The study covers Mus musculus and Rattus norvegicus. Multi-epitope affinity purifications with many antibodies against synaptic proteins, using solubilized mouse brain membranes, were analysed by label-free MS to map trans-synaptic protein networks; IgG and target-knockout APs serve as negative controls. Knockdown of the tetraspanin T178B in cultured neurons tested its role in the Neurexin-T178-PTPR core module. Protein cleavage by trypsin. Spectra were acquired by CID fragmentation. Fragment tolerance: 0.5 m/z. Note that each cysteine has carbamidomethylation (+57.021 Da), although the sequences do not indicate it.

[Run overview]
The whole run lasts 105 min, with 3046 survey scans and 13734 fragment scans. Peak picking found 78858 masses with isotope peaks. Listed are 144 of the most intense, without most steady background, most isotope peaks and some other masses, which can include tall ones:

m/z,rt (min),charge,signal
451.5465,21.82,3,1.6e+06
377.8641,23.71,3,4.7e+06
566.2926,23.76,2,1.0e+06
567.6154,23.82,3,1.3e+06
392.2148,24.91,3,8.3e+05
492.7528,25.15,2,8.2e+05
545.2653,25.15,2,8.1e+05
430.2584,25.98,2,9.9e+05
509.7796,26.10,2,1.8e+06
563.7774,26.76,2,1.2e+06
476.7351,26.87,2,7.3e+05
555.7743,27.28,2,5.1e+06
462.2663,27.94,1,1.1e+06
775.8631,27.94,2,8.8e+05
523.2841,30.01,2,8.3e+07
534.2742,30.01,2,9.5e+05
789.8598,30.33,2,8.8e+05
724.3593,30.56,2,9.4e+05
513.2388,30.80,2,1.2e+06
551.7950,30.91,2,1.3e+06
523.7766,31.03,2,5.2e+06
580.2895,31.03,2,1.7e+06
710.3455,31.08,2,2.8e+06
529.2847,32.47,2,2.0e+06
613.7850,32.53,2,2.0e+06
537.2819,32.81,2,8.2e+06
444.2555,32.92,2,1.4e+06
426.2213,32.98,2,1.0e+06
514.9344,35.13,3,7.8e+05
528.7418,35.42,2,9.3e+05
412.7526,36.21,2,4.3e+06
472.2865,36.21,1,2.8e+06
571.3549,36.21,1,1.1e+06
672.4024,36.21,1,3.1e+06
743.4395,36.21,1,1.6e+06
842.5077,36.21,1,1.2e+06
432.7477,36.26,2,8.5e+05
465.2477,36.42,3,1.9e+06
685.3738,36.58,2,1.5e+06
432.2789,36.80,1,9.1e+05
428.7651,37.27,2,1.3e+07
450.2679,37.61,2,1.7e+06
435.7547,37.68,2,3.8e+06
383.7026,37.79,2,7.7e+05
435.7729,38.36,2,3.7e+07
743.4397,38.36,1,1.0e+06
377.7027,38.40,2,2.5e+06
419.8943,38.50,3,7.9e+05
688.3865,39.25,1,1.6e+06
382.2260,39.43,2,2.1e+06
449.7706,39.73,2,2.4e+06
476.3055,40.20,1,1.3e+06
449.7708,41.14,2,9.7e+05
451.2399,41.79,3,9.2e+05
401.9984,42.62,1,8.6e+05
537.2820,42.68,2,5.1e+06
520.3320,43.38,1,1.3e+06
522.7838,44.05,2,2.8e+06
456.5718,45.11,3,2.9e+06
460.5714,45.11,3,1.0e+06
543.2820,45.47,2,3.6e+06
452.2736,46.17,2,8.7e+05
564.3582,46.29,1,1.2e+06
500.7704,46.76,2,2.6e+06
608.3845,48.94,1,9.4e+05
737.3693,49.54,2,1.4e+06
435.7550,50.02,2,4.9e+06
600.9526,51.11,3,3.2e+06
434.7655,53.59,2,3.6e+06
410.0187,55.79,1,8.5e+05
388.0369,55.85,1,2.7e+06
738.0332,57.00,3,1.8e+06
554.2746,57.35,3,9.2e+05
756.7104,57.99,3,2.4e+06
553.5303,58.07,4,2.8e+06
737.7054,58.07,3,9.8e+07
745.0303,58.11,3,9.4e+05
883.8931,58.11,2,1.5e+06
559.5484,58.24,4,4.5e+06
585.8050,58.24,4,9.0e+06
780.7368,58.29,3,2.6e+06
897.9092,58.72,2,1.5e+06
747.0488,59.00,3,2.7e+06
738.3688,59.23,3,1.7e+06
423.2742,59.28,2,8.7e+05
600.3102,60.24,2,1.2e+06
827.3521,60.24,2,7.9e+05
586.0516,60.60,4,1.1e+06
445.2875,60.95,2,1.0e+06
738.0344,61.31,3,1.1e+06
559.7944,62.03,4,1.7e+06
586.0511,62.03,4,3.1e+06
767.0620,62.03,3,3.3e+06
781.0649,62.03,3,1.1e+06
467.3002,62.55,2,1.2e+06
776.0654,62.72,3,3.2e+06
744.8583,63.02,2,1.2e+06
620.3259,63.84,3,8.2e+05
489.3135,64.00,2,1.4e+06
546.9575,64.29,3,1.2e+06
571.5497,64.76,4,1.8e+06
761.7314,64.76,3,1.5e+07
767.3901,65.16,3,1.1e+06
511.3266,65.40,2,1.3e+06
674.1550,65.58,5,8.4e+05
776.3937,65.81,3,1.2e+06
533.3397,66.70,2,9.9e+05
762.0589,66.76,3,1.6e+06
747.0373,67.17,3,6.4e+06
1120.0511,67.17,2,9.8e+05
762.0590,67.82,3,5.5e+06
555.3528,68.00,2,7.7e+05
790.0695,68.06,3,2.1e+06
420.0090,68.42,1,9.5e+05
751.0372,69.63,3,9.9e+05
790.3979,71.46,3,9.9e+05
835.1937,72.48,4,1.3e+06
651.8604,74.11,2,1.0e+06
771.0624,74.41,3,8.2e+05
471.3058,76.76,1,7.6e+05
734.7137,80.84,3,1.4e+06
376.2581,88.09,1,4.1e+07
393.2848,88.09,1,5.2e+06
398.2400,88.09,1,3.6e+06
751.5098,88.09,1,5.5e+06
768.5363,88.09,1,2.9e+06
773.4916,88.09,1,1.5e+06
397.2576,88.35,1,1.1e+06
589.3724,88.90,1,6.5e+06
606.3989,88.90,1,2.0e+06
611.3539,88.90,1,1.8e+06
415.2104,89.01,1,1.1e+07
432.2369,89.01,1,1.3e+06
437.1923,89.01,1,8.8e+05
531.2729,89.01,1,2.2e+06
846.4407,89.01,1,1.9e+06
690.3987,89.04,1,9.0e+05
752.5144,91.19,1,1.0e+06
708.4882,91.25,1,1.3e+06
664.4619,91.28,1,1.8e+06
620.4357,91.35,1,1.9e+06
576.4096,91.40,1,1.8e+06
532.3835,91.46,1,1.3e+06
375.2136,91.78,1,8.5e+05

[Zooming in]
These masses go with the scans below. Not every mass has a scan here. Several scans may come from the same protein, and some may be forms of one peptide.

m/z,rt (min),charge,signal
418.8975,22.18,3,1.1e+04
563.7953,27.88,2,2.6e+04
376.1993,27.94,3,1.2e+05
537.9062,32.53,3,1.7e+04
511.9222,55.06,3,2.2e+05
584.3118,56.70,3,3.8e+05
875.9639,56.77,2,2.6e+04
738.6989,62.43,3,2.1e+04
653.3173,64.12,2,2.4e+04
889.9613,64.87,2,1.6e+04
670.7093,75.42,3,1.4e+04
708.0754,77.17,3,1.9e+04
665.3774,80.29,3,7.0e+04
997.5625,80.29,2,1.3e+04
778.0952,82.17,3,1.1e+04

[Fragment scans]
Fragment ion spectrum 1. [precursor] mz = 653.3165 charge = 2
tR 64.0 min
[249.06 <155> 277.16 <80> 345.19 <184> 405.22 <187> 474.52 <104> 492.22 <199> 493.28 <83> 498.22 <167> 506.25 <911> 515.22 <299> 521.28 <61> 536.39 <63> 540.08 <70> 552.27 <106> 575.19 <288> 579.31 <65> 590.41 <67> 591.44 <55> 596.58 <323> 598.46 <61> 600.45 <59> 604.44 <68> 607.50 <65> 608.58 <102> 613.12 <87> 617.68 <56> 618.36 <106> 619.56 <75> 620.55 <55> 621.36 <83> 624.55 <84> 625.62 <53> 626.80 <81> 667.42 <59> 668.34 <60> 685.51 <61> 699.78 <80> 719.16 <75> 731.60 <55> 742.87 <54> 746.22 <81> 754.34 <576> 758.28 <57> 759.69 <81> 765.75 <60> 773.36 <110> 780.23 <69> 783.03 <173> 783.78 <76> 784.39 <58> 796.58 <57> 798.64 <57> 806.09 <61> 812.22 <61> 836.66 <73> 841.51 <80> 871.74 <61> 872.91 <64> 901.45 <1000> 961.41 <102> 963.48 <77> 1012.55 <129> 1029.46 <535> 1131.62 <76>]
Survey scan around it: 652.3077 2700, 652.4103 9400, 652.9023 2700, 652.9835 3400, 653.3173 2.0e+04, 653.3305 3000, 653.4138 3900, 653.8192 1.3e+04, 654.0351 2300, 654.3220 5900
Peptide candidates:
1. LYQFDFM(+15.99)GLR - confident
Peak assignments:
- y7, 901.45
- y8-H2O^2+, 506.25
- y6, 754.34
- y8, 1029.46
- y9^2+, 596.58
- y8^2+, 515.22
- y4, 492.22
- b3, 405.22
- y3, 345.19
- a2, 249.06
- b4, 552.27
- b7, 961.41
- y5-H2O, 621.36
- y4 13C, 493.28
- b2, 277.16
- b9, 1131.62
- b5, 667.42

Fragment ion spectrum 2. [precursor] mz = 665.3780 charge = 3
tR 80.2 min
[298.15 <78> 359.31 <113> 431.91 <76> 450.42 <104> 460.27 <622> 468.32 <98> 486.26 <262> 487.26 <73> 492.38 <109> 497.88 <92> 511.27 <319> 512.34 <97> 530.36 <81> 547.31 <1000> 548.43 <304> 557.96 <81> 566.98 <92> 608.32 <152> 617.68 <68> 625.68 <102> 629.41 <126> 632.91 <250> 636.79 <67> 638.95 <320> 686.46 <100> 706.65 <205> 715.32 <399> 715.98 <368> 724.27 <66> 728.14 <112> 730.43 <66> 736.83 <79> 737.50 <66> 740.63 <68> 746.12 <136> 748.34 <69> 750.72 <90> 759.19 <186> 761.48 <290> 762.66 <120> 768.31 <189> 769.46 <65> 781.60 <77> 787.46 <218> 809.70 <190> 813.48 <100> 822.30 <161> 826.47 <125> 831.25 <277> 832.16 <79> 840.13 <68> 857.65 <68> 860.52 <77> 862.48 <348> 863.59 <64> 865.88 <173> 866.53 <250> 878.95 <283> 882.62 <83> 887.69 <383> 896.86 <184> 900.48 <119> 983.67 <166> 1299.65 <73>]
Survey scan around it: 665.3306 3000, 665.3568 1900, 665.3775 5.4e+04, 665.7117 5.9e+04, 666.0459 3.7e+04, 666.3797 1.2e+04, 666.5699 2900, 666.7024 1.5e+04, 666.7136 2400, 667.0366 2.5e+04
Peptide candidates:
1. TTLGITTVLTMTTLSTIAR - confident
Peak assignments:
- y5, 547.31
- y4, 460.27
- b14-H2O^2+, 715.32
- y17-H2O^2+, 887.69
- y8, 862.48
- y5 13C, 548.43
- y7, 761.48
- b5, 486.26
- b8, 787.46
- b15^2+, 768.31
- y17^2+, 896.86
- b12-H2O^2+, 608.32
- y14-H2O^2+, 746.12
- y7 13C, 762.66
- b9, 900.48
- y3, 359.31
- b10-H2O^2+, 492.38
- b5-H2O, 468.32
- b11^2+, 566.98
- b11-H2O^2+, 557.96
- y5-NH3, 530.36
- b3-H2O, 298.15
- y8^2+, 431.91
- b5 13C, 487.26
- y16^2+, 840.13
- b14^2+, 724.27
- y8 13C, 863.59

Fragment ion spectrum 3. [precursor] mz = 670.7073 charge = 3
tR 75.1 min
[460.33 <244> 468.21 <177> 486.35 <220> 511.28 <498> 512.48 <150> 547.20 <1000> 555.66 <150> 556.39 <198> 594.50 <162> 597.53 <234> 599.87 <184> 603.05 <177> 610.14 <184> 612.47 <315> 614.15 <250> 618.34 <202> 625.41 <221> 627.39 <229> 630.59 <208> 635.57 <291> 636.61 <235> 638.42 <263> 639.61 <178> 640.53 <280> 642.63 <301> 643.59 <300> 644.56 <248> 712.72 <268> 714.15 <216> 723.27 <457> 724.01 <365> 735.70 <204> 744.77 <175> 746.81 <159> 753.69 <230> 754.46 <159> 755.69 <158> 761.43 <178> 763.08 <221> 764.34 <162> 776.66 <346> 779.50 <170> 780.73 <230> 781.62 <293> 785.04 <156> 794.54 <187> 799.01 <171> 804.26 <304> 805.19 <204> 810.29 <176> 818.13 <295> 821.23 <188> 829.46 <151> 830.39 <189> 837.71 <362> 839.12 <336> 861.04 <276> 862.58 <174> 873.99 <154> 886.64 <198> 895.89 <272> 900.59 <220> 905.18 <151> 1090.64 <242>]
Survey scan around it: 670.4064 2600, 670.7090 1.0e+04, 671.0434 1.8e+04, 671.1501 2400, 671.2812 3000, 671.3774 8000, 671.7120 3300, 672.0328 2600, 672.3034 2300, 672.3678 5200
Relative to scan 2, the neutral mass is about 15.99 Da heavier. Recurring here: scan 2's b5, b9, y4, y5, y7 and y8.
Peptide candidates:
1. TTLGITTVLTM(+15.99)TTLSTIAR - fairly confident
Peak assignments:
- y5, 547.20
- y11^2+, 612.47
- y13^2+, 712.72
- y4, 460.33
- y14^2+, 763.08
- b12^2+, 625.41
- b5, 486.35
- b9, 900.59
- y7, 761.43
- y8, 862.58

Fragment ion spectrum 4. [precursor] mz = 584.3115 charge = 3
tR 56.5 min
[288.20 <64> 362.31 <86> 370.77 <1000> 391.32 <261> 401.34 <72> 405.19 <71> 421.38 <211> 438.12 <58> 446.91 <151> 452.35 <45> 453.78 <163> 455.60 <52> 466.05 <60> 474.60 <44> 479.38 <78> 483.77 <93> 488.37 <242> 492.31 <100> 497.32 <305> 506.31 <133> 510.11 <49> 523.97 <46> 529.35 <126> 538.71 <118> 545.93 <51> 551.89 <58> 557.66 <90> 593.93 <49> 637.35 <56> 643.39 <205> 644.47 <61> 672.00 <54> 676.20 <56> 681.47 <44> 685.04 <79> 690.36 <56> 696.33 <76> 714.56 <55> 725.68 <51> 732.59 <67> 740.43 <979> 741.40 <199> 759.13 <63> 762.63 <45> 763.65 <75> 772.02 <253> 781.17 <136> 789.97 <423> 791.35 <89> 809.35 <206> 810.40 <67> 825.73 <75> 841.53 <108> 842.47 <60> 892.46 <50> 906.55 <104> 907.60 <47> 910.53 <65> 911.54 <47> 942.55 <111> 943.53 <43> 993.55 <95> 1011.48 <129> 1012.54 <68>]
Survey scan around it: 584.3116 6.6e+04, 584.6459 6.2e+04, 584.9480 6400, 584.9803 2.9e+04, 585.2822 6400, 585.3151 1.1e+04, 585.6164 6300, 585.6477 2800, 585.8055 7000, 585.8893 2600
Peptide candidates:
1. TAEAHWITTPNQLLR - confident
Peak assignments:
- y6^2+, 370.77
- y6, 740.43
- y13^2+, 789.97
- b9-H2O^2+, 497.32
- y7^2+, 421.38
- b7, 809.35
- y5, 643.39
- y6 13C, 741.40
- b8-H2O^2+, 446.91
- b9^2+, 506.31
- b9, 1011.48
- y4, 529.35
- y8, 942.55
- y7, 841.53
- b5-H2O, 492.31
- b7-H2O, 791.35
- b6, 696.33
- y3, 401.34
- b7^2+, 405.19
- b9 13C, 1012.54
- b7 13C, 810.40
- b8, 910.53
- y2, 288.20
- y5 13C, 644.47
- y7 13C, 842.47
- b8-H2O, 892.46
- b8 13C, 911.54
- y8 13C, 943.53

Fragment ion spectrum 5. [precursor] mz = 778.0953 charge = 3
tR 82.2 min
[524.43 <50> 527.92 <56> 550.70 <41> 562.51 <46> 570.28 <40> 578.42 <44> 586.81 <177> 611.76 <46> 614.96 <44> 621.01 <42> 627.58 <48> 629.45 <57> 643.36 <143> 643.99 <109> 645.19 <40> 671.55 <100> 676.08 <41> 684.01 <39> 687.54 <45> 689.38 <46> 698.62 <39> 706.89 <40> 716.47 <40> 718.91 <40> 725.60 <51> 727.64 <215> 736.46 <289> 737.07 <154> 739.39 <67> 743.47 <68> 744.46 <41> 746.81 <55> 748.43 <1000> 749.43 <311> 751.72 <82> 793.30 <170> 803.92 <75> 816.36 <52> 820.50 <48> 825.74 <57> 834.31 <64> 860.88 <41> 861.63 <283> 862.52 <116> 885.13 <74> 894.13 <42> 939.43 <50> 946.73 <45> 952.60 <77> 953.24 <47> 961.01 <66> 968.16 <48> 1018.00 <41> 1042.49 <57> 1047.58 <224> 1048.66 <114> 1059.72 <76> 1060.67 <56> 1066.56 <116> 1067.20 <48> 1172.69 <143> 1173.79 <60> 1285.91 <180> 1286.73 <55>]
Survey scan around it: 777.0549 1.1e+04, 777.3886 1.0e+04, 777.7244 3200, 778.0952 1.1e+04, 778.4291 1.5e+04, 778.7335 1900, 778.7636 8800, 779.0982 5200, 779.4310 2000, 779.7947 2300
Peptide candidates:
1. ILTLNSNM(+15.99)VGLIWIPDTIFR - fairly confident
Peak assignments:
- y6, 748.43
- y6 13C, 749.43
- b13^2+, 736.46
- y7, 861.63
- y8, 1047.58
- b13-H2O^2+, 727.64
- b12, 1285.91
- b11^2+, 586.81
- b14^2+, 793.30
- b12^2+, 643.36
- b11, 1172.69
- y7 13C, 862.52
- y8 13C, 1048.66
- b10, 1059.72
- b11 13C, 1173.79
- b10 13C, 1060.67
- b12 13C, 1286.73
- y16^2+, 946.73

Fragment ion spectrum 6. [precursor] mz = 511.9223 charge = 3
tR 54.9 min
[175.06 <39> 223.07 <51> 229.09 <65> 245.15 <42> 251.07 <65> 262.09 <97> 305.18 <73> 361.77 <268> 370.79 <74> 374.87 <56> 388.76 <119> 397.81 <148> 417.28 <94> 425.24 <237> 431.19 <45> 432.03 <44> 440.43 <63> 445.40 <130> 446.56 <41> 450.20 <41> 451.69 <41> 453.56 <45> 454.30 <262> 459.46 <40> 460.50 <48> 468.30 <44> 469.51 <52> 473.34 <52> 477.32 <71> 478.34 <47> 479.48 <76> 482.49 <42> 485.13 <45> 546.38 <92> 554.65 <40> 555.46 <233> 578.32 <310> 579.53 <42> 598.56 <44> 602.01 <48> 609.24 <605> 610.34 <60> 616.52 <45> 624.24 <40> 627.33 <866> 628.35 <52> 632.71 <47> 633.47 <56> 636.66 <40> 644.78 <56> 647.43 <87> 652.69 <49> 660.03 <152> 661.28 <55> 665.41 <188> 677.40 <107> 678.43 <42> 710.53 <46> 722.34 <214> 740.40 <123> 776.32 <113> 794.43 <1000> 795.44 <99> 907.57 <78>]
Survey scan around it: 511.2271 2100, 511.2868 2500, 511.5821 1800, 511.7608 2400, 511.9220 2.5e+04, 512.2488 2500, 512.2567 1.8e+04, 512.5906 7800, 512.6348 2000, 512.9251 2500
Peptide candidates:
1. IHIDVSELDSYSR - confident
Peak assignments:
- b7, 794.43
- y5, 627.33
- y5-H2O, 609.24
- b5, 578.32
- y6-H2O^2+, 361.77
- b8^2+, 454.30
- y3, 425.24
- b10^2+, 555.46
- y6-H2O, 722.34
- b6, 665.41
- b7^2+, 397.81
- b8-H2O^2+, 445.40
- y6, 740.40
- b7-H2O^2+, 388.76
- b7 13C, 795.44
- y2, 262.09
- b10-H2O^2+, 546.38
- b6-H2O, 647.43
- b8, 907.57
- y6^2+, 370.79
- y5 13C, 628.35
- y2-NH3, 245.15
- y1, 175.06

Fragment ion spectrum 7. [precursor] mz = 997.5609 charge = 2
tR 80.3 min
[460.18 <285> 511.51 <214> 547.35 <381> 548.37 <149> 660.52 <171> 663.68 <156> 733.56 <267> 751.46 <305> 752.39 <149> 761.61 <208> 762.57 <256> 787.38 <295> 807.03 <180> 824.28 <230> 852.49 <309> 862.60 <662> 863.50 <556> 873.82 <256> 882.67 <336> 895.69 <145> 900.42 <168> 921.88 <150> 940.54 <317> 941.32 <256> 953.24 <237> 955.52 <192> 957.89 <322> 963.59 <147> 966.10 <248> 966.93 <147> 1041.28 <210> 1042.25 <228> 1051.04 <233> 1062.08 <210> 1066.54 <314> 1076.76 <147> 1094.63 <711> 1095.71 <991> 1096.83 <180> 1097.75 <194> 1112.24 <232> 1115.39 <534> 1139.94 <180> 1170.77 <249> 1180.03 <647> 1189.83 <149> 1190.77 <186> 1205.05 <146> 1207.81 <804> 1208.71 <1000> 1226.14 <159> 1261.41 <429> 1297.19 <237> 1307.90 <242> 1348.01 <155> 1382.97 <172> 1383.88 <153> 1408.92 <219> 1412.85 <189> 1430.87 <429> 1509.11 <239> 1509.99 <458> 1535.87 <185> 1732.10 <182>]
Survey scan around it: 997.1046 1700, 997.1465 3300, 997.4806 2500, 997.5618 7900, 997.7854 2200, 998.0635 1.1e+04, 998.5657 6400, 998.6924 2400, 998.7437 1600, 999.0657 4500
The same neutral mass as scan 2, in a different charge state and at about the same time. The peaks in common include scan 2's b8, b9, y4, y5, y7 and y8.
Peptide candidates:
1. TTLGITTVLTMTTLSTIAR - fairly confident
Peak assignments:
- y11, 1207.81
- y10, 1094.63
- y8, 862.60
- y5, 547.35
- b8, 787.38
- y4, 460.18
- y14, 1509.11
- y7, 761.61
- y11-NH3, 1190.77
- y6, 660.52
- b9, 900.42
- y5 13C, 548.37

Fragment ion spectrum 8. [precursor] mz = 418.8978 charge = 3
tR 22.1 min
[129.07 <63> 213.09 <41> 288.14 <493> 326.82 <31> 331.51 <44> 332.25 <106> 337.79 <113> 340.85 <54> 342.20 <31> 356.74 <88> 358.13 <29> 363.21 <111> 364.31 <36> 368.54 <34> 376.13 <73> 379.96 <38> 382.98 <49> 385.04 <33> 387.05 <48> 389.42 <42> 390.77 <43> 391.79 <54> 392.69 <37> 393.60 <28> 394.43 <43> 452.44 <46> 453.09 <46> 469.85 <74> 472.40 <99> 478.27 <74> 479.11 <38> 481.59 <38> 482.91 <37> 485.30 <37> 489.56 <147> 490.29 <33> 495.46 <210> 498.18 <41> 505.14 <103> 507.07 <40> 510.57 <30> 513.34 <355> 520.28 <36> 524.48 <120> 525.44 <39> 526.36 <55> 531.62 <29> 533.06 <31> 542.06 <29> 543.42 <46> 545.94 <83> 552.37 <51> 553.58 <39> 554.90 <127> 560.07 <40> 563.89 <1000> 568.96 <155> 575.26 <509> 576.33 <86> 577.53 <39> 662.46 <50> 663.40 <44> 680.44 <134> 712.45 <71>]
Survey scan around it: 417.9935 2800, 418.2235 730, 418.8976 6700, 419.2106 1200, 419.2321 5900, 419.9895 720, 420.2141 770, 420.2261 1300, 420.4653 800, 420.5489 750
Peptide candidates:
1. KTSLLHPDSTR - confident
Peak assignments:
- y10^2+, 563.89
- y5, 575.26
- y5^2+, 288.14
- y9^2+, 513.34
- b6, 680.44
- y10-H2O^2+, 554.90
- y3, 363.21
- y6^2+, 356.74
- y5 13C, 576.33
- y4, 478.27
- y8^2+, 469.85
- y6, 712.45
- b6-H2O, 662.46
- b5, 543.42
- y3 13C, 364.31
- b9^2+, 490.29

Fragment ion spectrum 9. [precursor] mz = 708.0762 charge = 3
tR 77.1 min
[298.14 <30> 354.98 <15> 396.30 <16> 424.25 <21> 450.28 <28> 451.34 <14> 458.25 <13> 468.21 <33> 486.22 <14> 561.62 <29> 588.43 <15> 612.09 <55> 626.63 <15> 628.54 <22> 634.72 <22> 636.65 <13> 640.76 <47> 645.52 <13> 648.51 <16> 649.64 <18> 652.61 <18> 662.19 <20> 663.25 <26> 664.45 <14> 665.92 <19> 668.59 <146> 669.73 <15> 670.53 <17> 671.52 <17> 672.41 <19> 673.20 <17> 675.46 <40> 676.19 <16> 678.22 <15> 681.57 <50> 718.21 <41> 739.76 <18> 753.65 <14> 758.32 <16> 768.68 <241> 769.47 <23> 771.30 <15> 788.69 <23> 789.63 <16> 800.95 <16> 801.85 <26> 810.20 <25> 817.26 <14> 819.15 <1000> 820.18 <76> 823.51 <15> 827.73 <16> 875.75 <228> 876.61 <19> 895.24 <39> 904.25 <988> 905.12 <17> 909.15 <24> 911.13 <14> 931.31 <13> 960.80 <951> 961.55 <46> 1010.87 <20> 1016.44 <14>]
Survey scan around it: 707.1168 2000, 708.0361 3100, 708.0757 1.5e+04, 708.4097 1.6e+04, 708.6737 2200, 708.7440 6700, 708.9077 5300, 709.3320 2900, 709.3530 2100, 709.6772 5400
Against scan 2, the neutral mass is about 128.09 Da heavier. Moved by the same mass, divided by the ion's charge: that scan's y5 to 675.46 (y6 here), y16^2+ to 904.25 (y17^2+ here), y17^2+ to 960.80 (y18^2+ here).
Peptide candidates:
1. TTLGITTVLTMTTLSTIARK - confident
Peak assignments:
- y15^2+, 819.15
- y17^2+, 904.25
- y18^2+, 960.80
- y14^2+, 768.68
- y16^2+, 875.75
- y12^2+, 668.59
- y11^2+, 612.09
- y13^2+, 718.21
- y6, 675.46
- b5-H2O, 468.21
- b3-H2O, 298.14
- y10^2+, 561.62
- y7, 788.69

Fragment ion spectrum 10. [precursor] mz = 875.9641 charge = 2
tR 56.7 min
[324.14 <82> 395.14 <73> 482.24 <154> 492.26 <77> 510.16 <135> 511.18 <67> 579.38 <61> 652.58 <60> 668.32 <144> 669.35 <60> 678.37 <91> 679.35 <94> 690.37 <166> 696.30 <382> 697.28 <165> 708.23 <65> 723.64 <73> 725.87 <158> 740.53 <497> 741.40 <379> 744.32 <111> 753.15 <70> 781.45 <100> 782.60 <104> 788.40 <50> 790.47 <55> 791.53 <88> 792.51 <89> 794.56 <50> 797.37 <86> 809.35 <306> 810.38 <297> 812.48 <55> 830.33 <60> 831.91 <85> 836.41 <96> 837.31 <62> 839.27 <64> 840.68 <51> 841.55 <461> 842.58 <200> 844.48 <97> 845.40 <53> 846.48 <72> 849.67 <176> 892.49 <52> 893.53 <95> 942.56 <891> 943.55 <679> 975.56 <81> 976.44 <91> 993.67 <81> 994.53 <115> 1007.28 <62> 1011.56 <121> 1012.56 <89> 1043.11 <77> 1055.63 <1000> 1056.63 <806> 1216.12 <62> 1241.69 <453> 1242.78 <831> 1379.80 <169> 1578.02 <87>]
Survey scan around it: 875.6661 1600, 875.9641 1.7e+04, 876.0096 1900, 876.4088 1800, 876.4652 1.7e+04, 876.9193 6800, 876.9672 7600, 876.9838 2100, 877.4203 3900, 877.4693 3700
The same neutral mass as scan 4, in a different charge state and at about the same time. Recurring here: that scan's b6, b7, b9, y6, y7 and y8.
Peptide candidates:
1. TAEAHWITTPNQLLR - confident
Peak assignments:
- y9, 1055.63
- y8, 942.56
- y9 13C, 1056.63
- y8 13C, 943.55
- y6, 740.53
- y7, 841.55
- y10, 1241.69
- b6, 696.30
- b7, 809.35
- y7 13C, 842.58
- y11^2+, 690.37
- b6 13C, 697.28
- y12^2+, 725.87
- a5, 482.24
- a6, 668.32
- b5, 510.16
- b9, 1011.56
- b6-H2O, 678.37
- b9 13C, 1012.56
- b5-H2O, 492.26
- b8-H2O, 892.49

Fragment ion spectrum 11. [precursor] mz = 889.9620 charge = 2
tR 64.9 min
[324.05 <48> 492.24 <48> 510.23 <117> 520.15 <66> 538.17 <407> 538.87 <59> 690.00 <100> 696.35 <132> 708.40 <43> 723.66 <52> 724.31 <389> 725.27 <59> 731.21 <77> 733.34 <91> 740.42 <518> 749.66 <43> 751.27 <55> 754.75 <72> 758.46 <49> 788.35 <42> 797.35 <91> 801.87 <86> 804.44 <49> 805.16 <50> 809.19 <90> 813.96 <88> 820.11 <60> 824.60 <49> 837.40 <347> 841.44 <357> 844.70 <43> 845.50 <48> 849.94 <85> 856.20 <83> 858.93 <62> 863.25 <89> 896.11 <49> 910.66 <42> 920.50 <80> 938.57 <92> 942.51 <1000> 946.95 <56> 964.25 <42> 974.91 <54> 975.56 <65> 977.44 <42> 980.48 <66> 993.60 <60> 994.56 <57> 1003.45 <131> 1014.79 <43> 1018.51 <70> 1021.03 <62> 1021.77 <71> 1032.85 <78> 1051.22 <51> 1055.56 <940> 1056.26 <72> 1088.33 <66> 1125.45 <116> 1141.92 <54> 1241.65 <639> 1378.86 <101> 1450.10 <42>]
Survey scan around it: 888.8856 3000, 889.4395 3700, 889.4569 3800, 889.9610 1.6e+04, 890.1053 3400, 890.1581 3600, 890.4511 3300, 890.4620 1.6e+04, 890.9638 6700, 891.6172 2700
Against scan 10, the neutral mass is about 28.00 Da heavier. Shared peaks include scan 10's y6, y7, y8, y9 and y10. Moved by the same mass: that scan's b5 to 538.17, b6 to 724.31, b7 to 837.40.
Peptide candidates:
1. (+27.99)-TAEAHWITTPNQLLR - leaning
2. T(+27.99)AEAHWITTPNQLLR - doubtful
Peak assignments (top candidate):
- y8, 942.51
- y9, 1055.56
- y10, 1241.65
- y6, 740.42
- b5, 538.17
- b6, 724.31
- y7, 841.44
- b7, 837.40
- a6, 696.35
- a5, 510.23
- y11, 1378.86
- y11^2+ or b12^2+, 690.00
- b8, 938.57
- b8-H2O, 920.50
- b5-H2O, 520.15
- b6 13C, 725.27

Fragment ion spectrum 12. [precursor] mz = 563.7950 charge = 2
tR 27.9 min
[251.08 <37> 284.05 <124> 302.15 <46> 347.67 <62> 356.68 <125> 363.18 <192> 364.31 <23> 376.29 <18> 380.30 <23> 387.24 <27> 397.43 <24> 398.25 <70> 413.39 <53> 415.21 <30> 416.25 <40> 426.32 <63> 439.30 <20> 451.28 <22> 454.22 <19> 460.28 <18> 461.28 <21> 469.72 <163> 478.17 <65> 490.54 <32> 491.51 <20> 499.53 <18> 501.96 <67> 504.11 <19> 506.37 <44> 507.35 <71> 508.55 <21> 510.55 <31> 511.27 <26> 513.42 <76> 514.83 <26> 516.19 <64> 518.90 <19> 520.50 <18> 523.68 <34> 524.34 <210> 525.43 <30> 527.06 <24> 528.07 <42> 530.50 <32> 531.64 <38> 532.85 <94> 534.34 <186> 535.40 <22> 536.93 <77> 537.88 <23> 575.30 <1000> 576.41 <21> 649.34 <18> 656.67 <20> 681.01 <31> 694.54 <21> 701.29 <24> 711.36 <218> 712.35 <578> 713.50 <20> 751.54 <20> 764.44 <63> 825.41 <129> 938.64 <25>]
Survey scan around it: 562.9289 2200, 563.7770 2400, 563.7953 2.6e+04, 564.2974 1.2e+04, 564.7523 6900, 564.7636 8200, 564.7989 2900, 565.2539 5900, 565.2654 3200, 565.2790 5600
Compared with scan 8, the neutral mass is about 128.10 Da lighter. Shared peaks include scan 8's y3, y4, y5, y6, y6^2+ and y8^2+. Shifted by that mass: that scan's b5 to 415.21 (b4 here).
Peptide candidates:
1. TSLLHPDSTR - confident
Peak assignments:
- y5, 575.30
- y6, 712.35
- a5, 524.34
- y3, 363.18
- b5-H2O, 534.34
- y8^2+, 469.72
- y7, 825.41
- y6^2+, 356.68
- b3-H2O, 284.05
- y4, 478.17
- b7, 764.44
- b3, 302.15
- b4, 415.21
- a4, 387.24
- y3 13C, 364.31
- b5-H2O 13C, 535.40
- y5 13C, 576.41
- y6 13C, 713.50
- b6, 649.34

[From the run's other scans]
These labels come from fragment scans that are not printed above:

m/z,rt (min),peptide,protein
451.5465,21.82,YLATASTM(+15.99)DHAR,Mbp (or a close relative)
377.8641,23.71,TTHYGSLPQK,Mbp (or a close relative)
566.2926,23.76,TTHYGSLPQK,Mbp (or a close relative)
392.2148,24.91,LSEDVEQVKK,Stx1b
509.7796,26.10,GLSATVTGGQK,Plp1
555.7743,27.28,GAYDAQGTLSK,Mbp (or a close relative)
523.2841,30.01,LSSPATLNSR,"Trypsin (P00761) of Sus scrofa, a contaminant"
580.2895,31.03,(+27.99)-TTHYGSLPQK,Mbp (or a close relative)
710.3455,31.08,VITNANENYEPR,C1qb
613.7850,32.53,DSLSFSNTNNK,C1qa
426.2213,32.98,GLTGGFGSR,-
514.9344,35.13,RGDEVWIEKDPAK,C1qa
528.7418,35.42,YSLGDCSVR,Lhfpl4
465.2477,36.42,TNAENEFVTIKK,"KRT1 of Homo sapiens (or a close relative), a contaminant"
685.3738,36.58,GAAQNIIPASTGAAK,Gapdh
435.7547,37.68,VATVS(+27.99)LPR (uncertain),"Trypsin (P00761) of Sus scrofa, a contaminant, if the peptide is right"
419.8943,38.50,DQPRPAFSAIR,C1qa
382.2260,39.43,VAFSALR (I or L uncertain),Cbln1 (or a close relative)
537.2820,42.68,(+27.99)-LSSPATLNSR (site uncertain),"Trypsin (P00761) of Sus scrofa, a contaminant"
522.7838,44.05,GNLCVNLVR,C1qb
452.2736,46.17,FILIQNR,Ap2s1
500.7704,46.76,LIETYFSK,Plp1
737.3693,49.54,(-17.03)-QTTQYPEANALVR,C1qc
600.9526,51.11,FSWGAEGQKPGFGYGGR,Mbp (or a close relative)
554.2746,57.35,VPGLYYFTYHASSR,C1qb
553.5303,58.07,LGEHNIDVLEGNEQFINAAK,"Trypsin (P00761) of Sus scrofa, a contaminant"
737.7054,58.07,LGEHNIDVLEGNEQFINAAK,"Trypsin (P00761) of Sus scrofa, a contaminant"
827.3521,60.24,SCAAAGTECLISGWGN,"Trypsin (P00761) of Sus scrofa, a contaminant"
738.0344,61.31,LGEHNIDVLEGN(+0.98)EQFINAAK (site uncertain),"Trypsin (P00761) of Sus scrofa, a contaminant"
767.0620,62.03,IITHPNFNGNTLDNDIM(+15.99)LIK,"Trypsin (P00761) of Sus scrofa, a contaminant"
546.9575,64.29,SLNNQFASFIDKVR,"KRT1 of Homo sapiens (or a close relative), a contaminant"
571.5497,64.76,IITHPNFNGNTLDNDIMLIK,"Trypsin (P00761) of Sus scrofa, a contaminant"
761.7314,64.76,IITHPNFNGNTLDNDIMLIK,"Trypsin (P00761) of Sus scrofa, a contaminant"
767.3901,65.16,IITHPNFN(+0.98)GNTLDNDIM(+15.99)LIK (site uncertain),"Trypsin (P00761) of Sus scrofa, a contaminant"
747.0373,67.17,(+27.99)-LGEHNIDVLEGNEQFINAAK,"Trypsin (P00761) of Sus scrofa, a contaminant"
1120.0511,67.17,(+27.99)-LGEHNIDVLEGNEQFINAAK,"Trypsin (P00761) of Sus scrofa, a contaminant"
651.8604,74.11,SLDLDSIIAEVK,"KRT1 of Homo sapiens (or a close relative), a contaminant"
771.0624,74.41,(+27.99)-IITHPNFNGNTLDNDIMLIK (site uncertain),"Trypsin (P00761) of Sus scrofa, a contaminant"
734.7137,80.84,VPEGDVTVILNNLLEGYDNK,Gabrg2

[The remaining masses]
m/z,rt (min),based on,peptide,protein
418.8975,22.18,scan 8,KTSLLHPDSTR,Gabrg3
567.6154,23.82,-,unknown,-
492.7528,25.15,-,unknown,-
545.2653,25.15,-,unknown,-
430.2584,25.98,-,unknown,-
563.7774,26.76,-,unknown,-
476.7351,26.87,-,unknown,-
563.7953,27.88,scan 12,TSLLHPDSTR,Gabrg3
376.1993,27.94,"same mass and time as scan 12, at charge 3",TSLLHPDSTR,Gabrg3
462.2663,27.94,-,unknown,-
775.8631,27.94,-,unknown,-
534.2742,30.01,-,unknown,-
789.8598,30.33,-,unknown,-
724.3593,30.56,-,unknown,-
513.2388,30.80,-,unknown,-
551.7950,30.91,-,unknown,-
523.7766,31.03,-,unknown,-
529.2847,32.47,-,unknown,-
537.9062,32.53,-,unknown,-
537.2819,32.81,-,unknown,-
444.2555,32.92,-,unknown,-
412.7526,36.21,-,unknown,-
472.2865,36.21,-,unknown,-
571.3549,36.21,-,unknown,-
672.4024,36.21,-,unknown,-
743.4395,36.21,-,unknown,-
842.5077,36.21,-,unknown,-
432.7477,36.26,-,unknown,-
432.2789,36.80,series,"probably an ethoxylated polymer, in a series with steps of C2H4O",-
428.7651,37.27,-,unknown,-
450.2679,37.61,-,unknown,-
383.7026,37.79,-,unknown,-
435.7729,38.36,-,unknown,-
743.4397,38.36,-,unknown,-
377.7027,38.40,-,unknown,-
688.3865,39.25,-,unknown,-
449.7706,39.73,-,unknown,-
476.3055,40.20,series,"probably an ethoxylated polymer, in a series with steps of C2H4O",-
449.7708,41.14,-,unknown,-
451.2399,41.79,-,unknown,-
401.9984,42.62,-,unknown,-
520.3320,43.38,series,"probably an ethoxylated polymer, in a series with steps of C2H4O",-
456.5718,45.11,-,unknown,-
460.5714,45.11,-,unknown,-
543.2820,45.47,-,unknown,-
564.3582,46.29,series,"probably an ethoxylated polymer, in a series with steps of C2H4O",-
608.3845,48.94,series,"probably an ethoxylated polymer, in a series with steps of C2H4O",-
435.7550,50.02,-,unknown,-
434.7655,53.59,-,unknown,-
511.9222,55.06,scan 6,IHIDVSELDSYSR,Gabrg3
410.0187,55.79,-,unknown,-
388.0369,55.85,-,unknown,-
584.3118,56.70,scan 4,TAEAHWITTPNQLLR,Gabrg3
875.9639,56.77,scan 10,TAEAHWITTPNQLLR,Gabrg3
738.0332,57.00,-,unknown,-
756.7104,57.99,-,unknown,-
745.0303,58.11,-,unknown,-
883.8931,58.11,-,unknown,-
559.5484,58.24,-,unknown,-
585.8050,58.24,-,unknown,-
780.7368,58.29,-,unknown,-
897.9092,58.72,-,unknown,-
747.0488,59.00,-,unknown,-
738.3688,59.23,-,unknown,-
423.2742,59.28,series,"probably an ethoxylated polymer, in a series with steps of C2H4O",-
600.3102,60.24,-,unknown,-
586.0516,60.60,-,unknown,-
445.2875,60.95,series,"probably an ethoxylated polymer, in a series with steps of C2H4O",-
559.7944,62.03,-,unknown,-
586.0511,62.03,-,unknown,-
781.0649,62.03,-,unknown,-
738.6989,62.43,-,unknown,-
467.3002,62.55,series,"probably an ethoxylated polymer, in a series with steps of C2H4O",-
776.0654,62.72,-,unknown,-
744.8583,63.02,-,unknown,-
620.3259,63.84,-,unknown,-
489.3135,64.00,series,"probably an ethoxylated polymer, in a series with steps of C2H4O",-
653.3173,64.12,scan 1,LYQFDFM(+15.99)GLR,Gabrg3
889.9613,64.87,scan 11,(+27.99)-TAEAHWITTPNQLLR (site uncertain),Gabrg3
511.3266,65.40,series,"probably an ethoxylated polymer, in a series with steps of C2H4O",-
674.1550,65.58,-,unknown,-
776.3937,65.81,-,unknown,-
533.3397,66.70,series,"probably an ethoxylated polymer, in a series with steps of C2H4O",-
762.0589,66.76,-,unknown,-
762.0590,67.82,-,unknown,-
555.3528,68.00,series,"probably an ethoxylated polymer, in a series with steps of C2H4O",-
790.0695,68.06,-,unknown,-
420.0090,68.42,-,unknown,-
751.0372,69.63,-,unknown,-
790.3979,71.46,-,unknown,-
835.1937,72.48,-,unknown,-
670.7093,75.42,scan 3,TTLGITTVLTM(+15.99)TTLSTIAR,Gabrg3
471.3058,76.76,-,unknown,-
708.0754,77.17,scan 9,TTLGITTVLTMTTLSTIARK,Gabrg3
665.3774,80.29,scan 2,TTLGITTVLTMTTLSTIAR,Gabrg3
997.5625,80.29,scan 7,TTLGITTVLTMTTLSTIAR,Gabrg3
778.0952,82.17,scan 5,ILTLNSNM(+15.99)VGLIWIPDTIFR,Gabrg3
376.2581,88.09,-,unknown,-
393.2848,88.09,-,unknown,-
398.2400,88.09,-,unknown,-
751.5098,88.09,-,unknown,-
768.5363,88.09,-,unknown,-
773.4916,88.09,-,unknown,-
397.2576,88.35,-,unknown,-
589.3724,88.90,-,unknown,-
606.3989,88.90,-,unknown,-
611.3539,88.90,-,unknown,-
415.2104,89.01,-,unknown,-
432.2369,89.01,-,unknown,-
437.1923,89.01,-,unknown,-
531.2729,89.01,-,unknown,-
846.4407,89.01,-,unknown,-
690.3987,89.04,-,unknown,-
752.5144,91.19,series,"probably an ethoxylated polymer, in a series with steps of C2H4O",-
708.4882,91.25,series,"probably an ethoxylated polymer, in a series with steps of C2H4O",-
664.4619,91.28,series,"probably an ethoxylated polymer, in a series with steps of C2H4O",-
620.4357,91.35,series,"probably an ethoxylated polymer, in a series with steps of C2H4O",-
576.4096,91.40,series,"probably an ethoxylated polymer, in a series with steps of C2H4O",-
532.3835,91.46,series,"probably an ethoxylated polymer, in a series with steps of C2H4O",-
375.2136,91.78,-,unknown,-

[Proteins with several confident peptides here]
- Scans 1, 2, 3, 4, 5, 6, 7, 8, 9, 10, 11 and 12: 8 peptides of Gamma-aminobutyric acid receptor subunit gamma-3 (Gabrg3, P27681). These scans cover residues 115-134, 138-152, 218-227, 286-305, 352-362 and 434-446 of its 467 residues.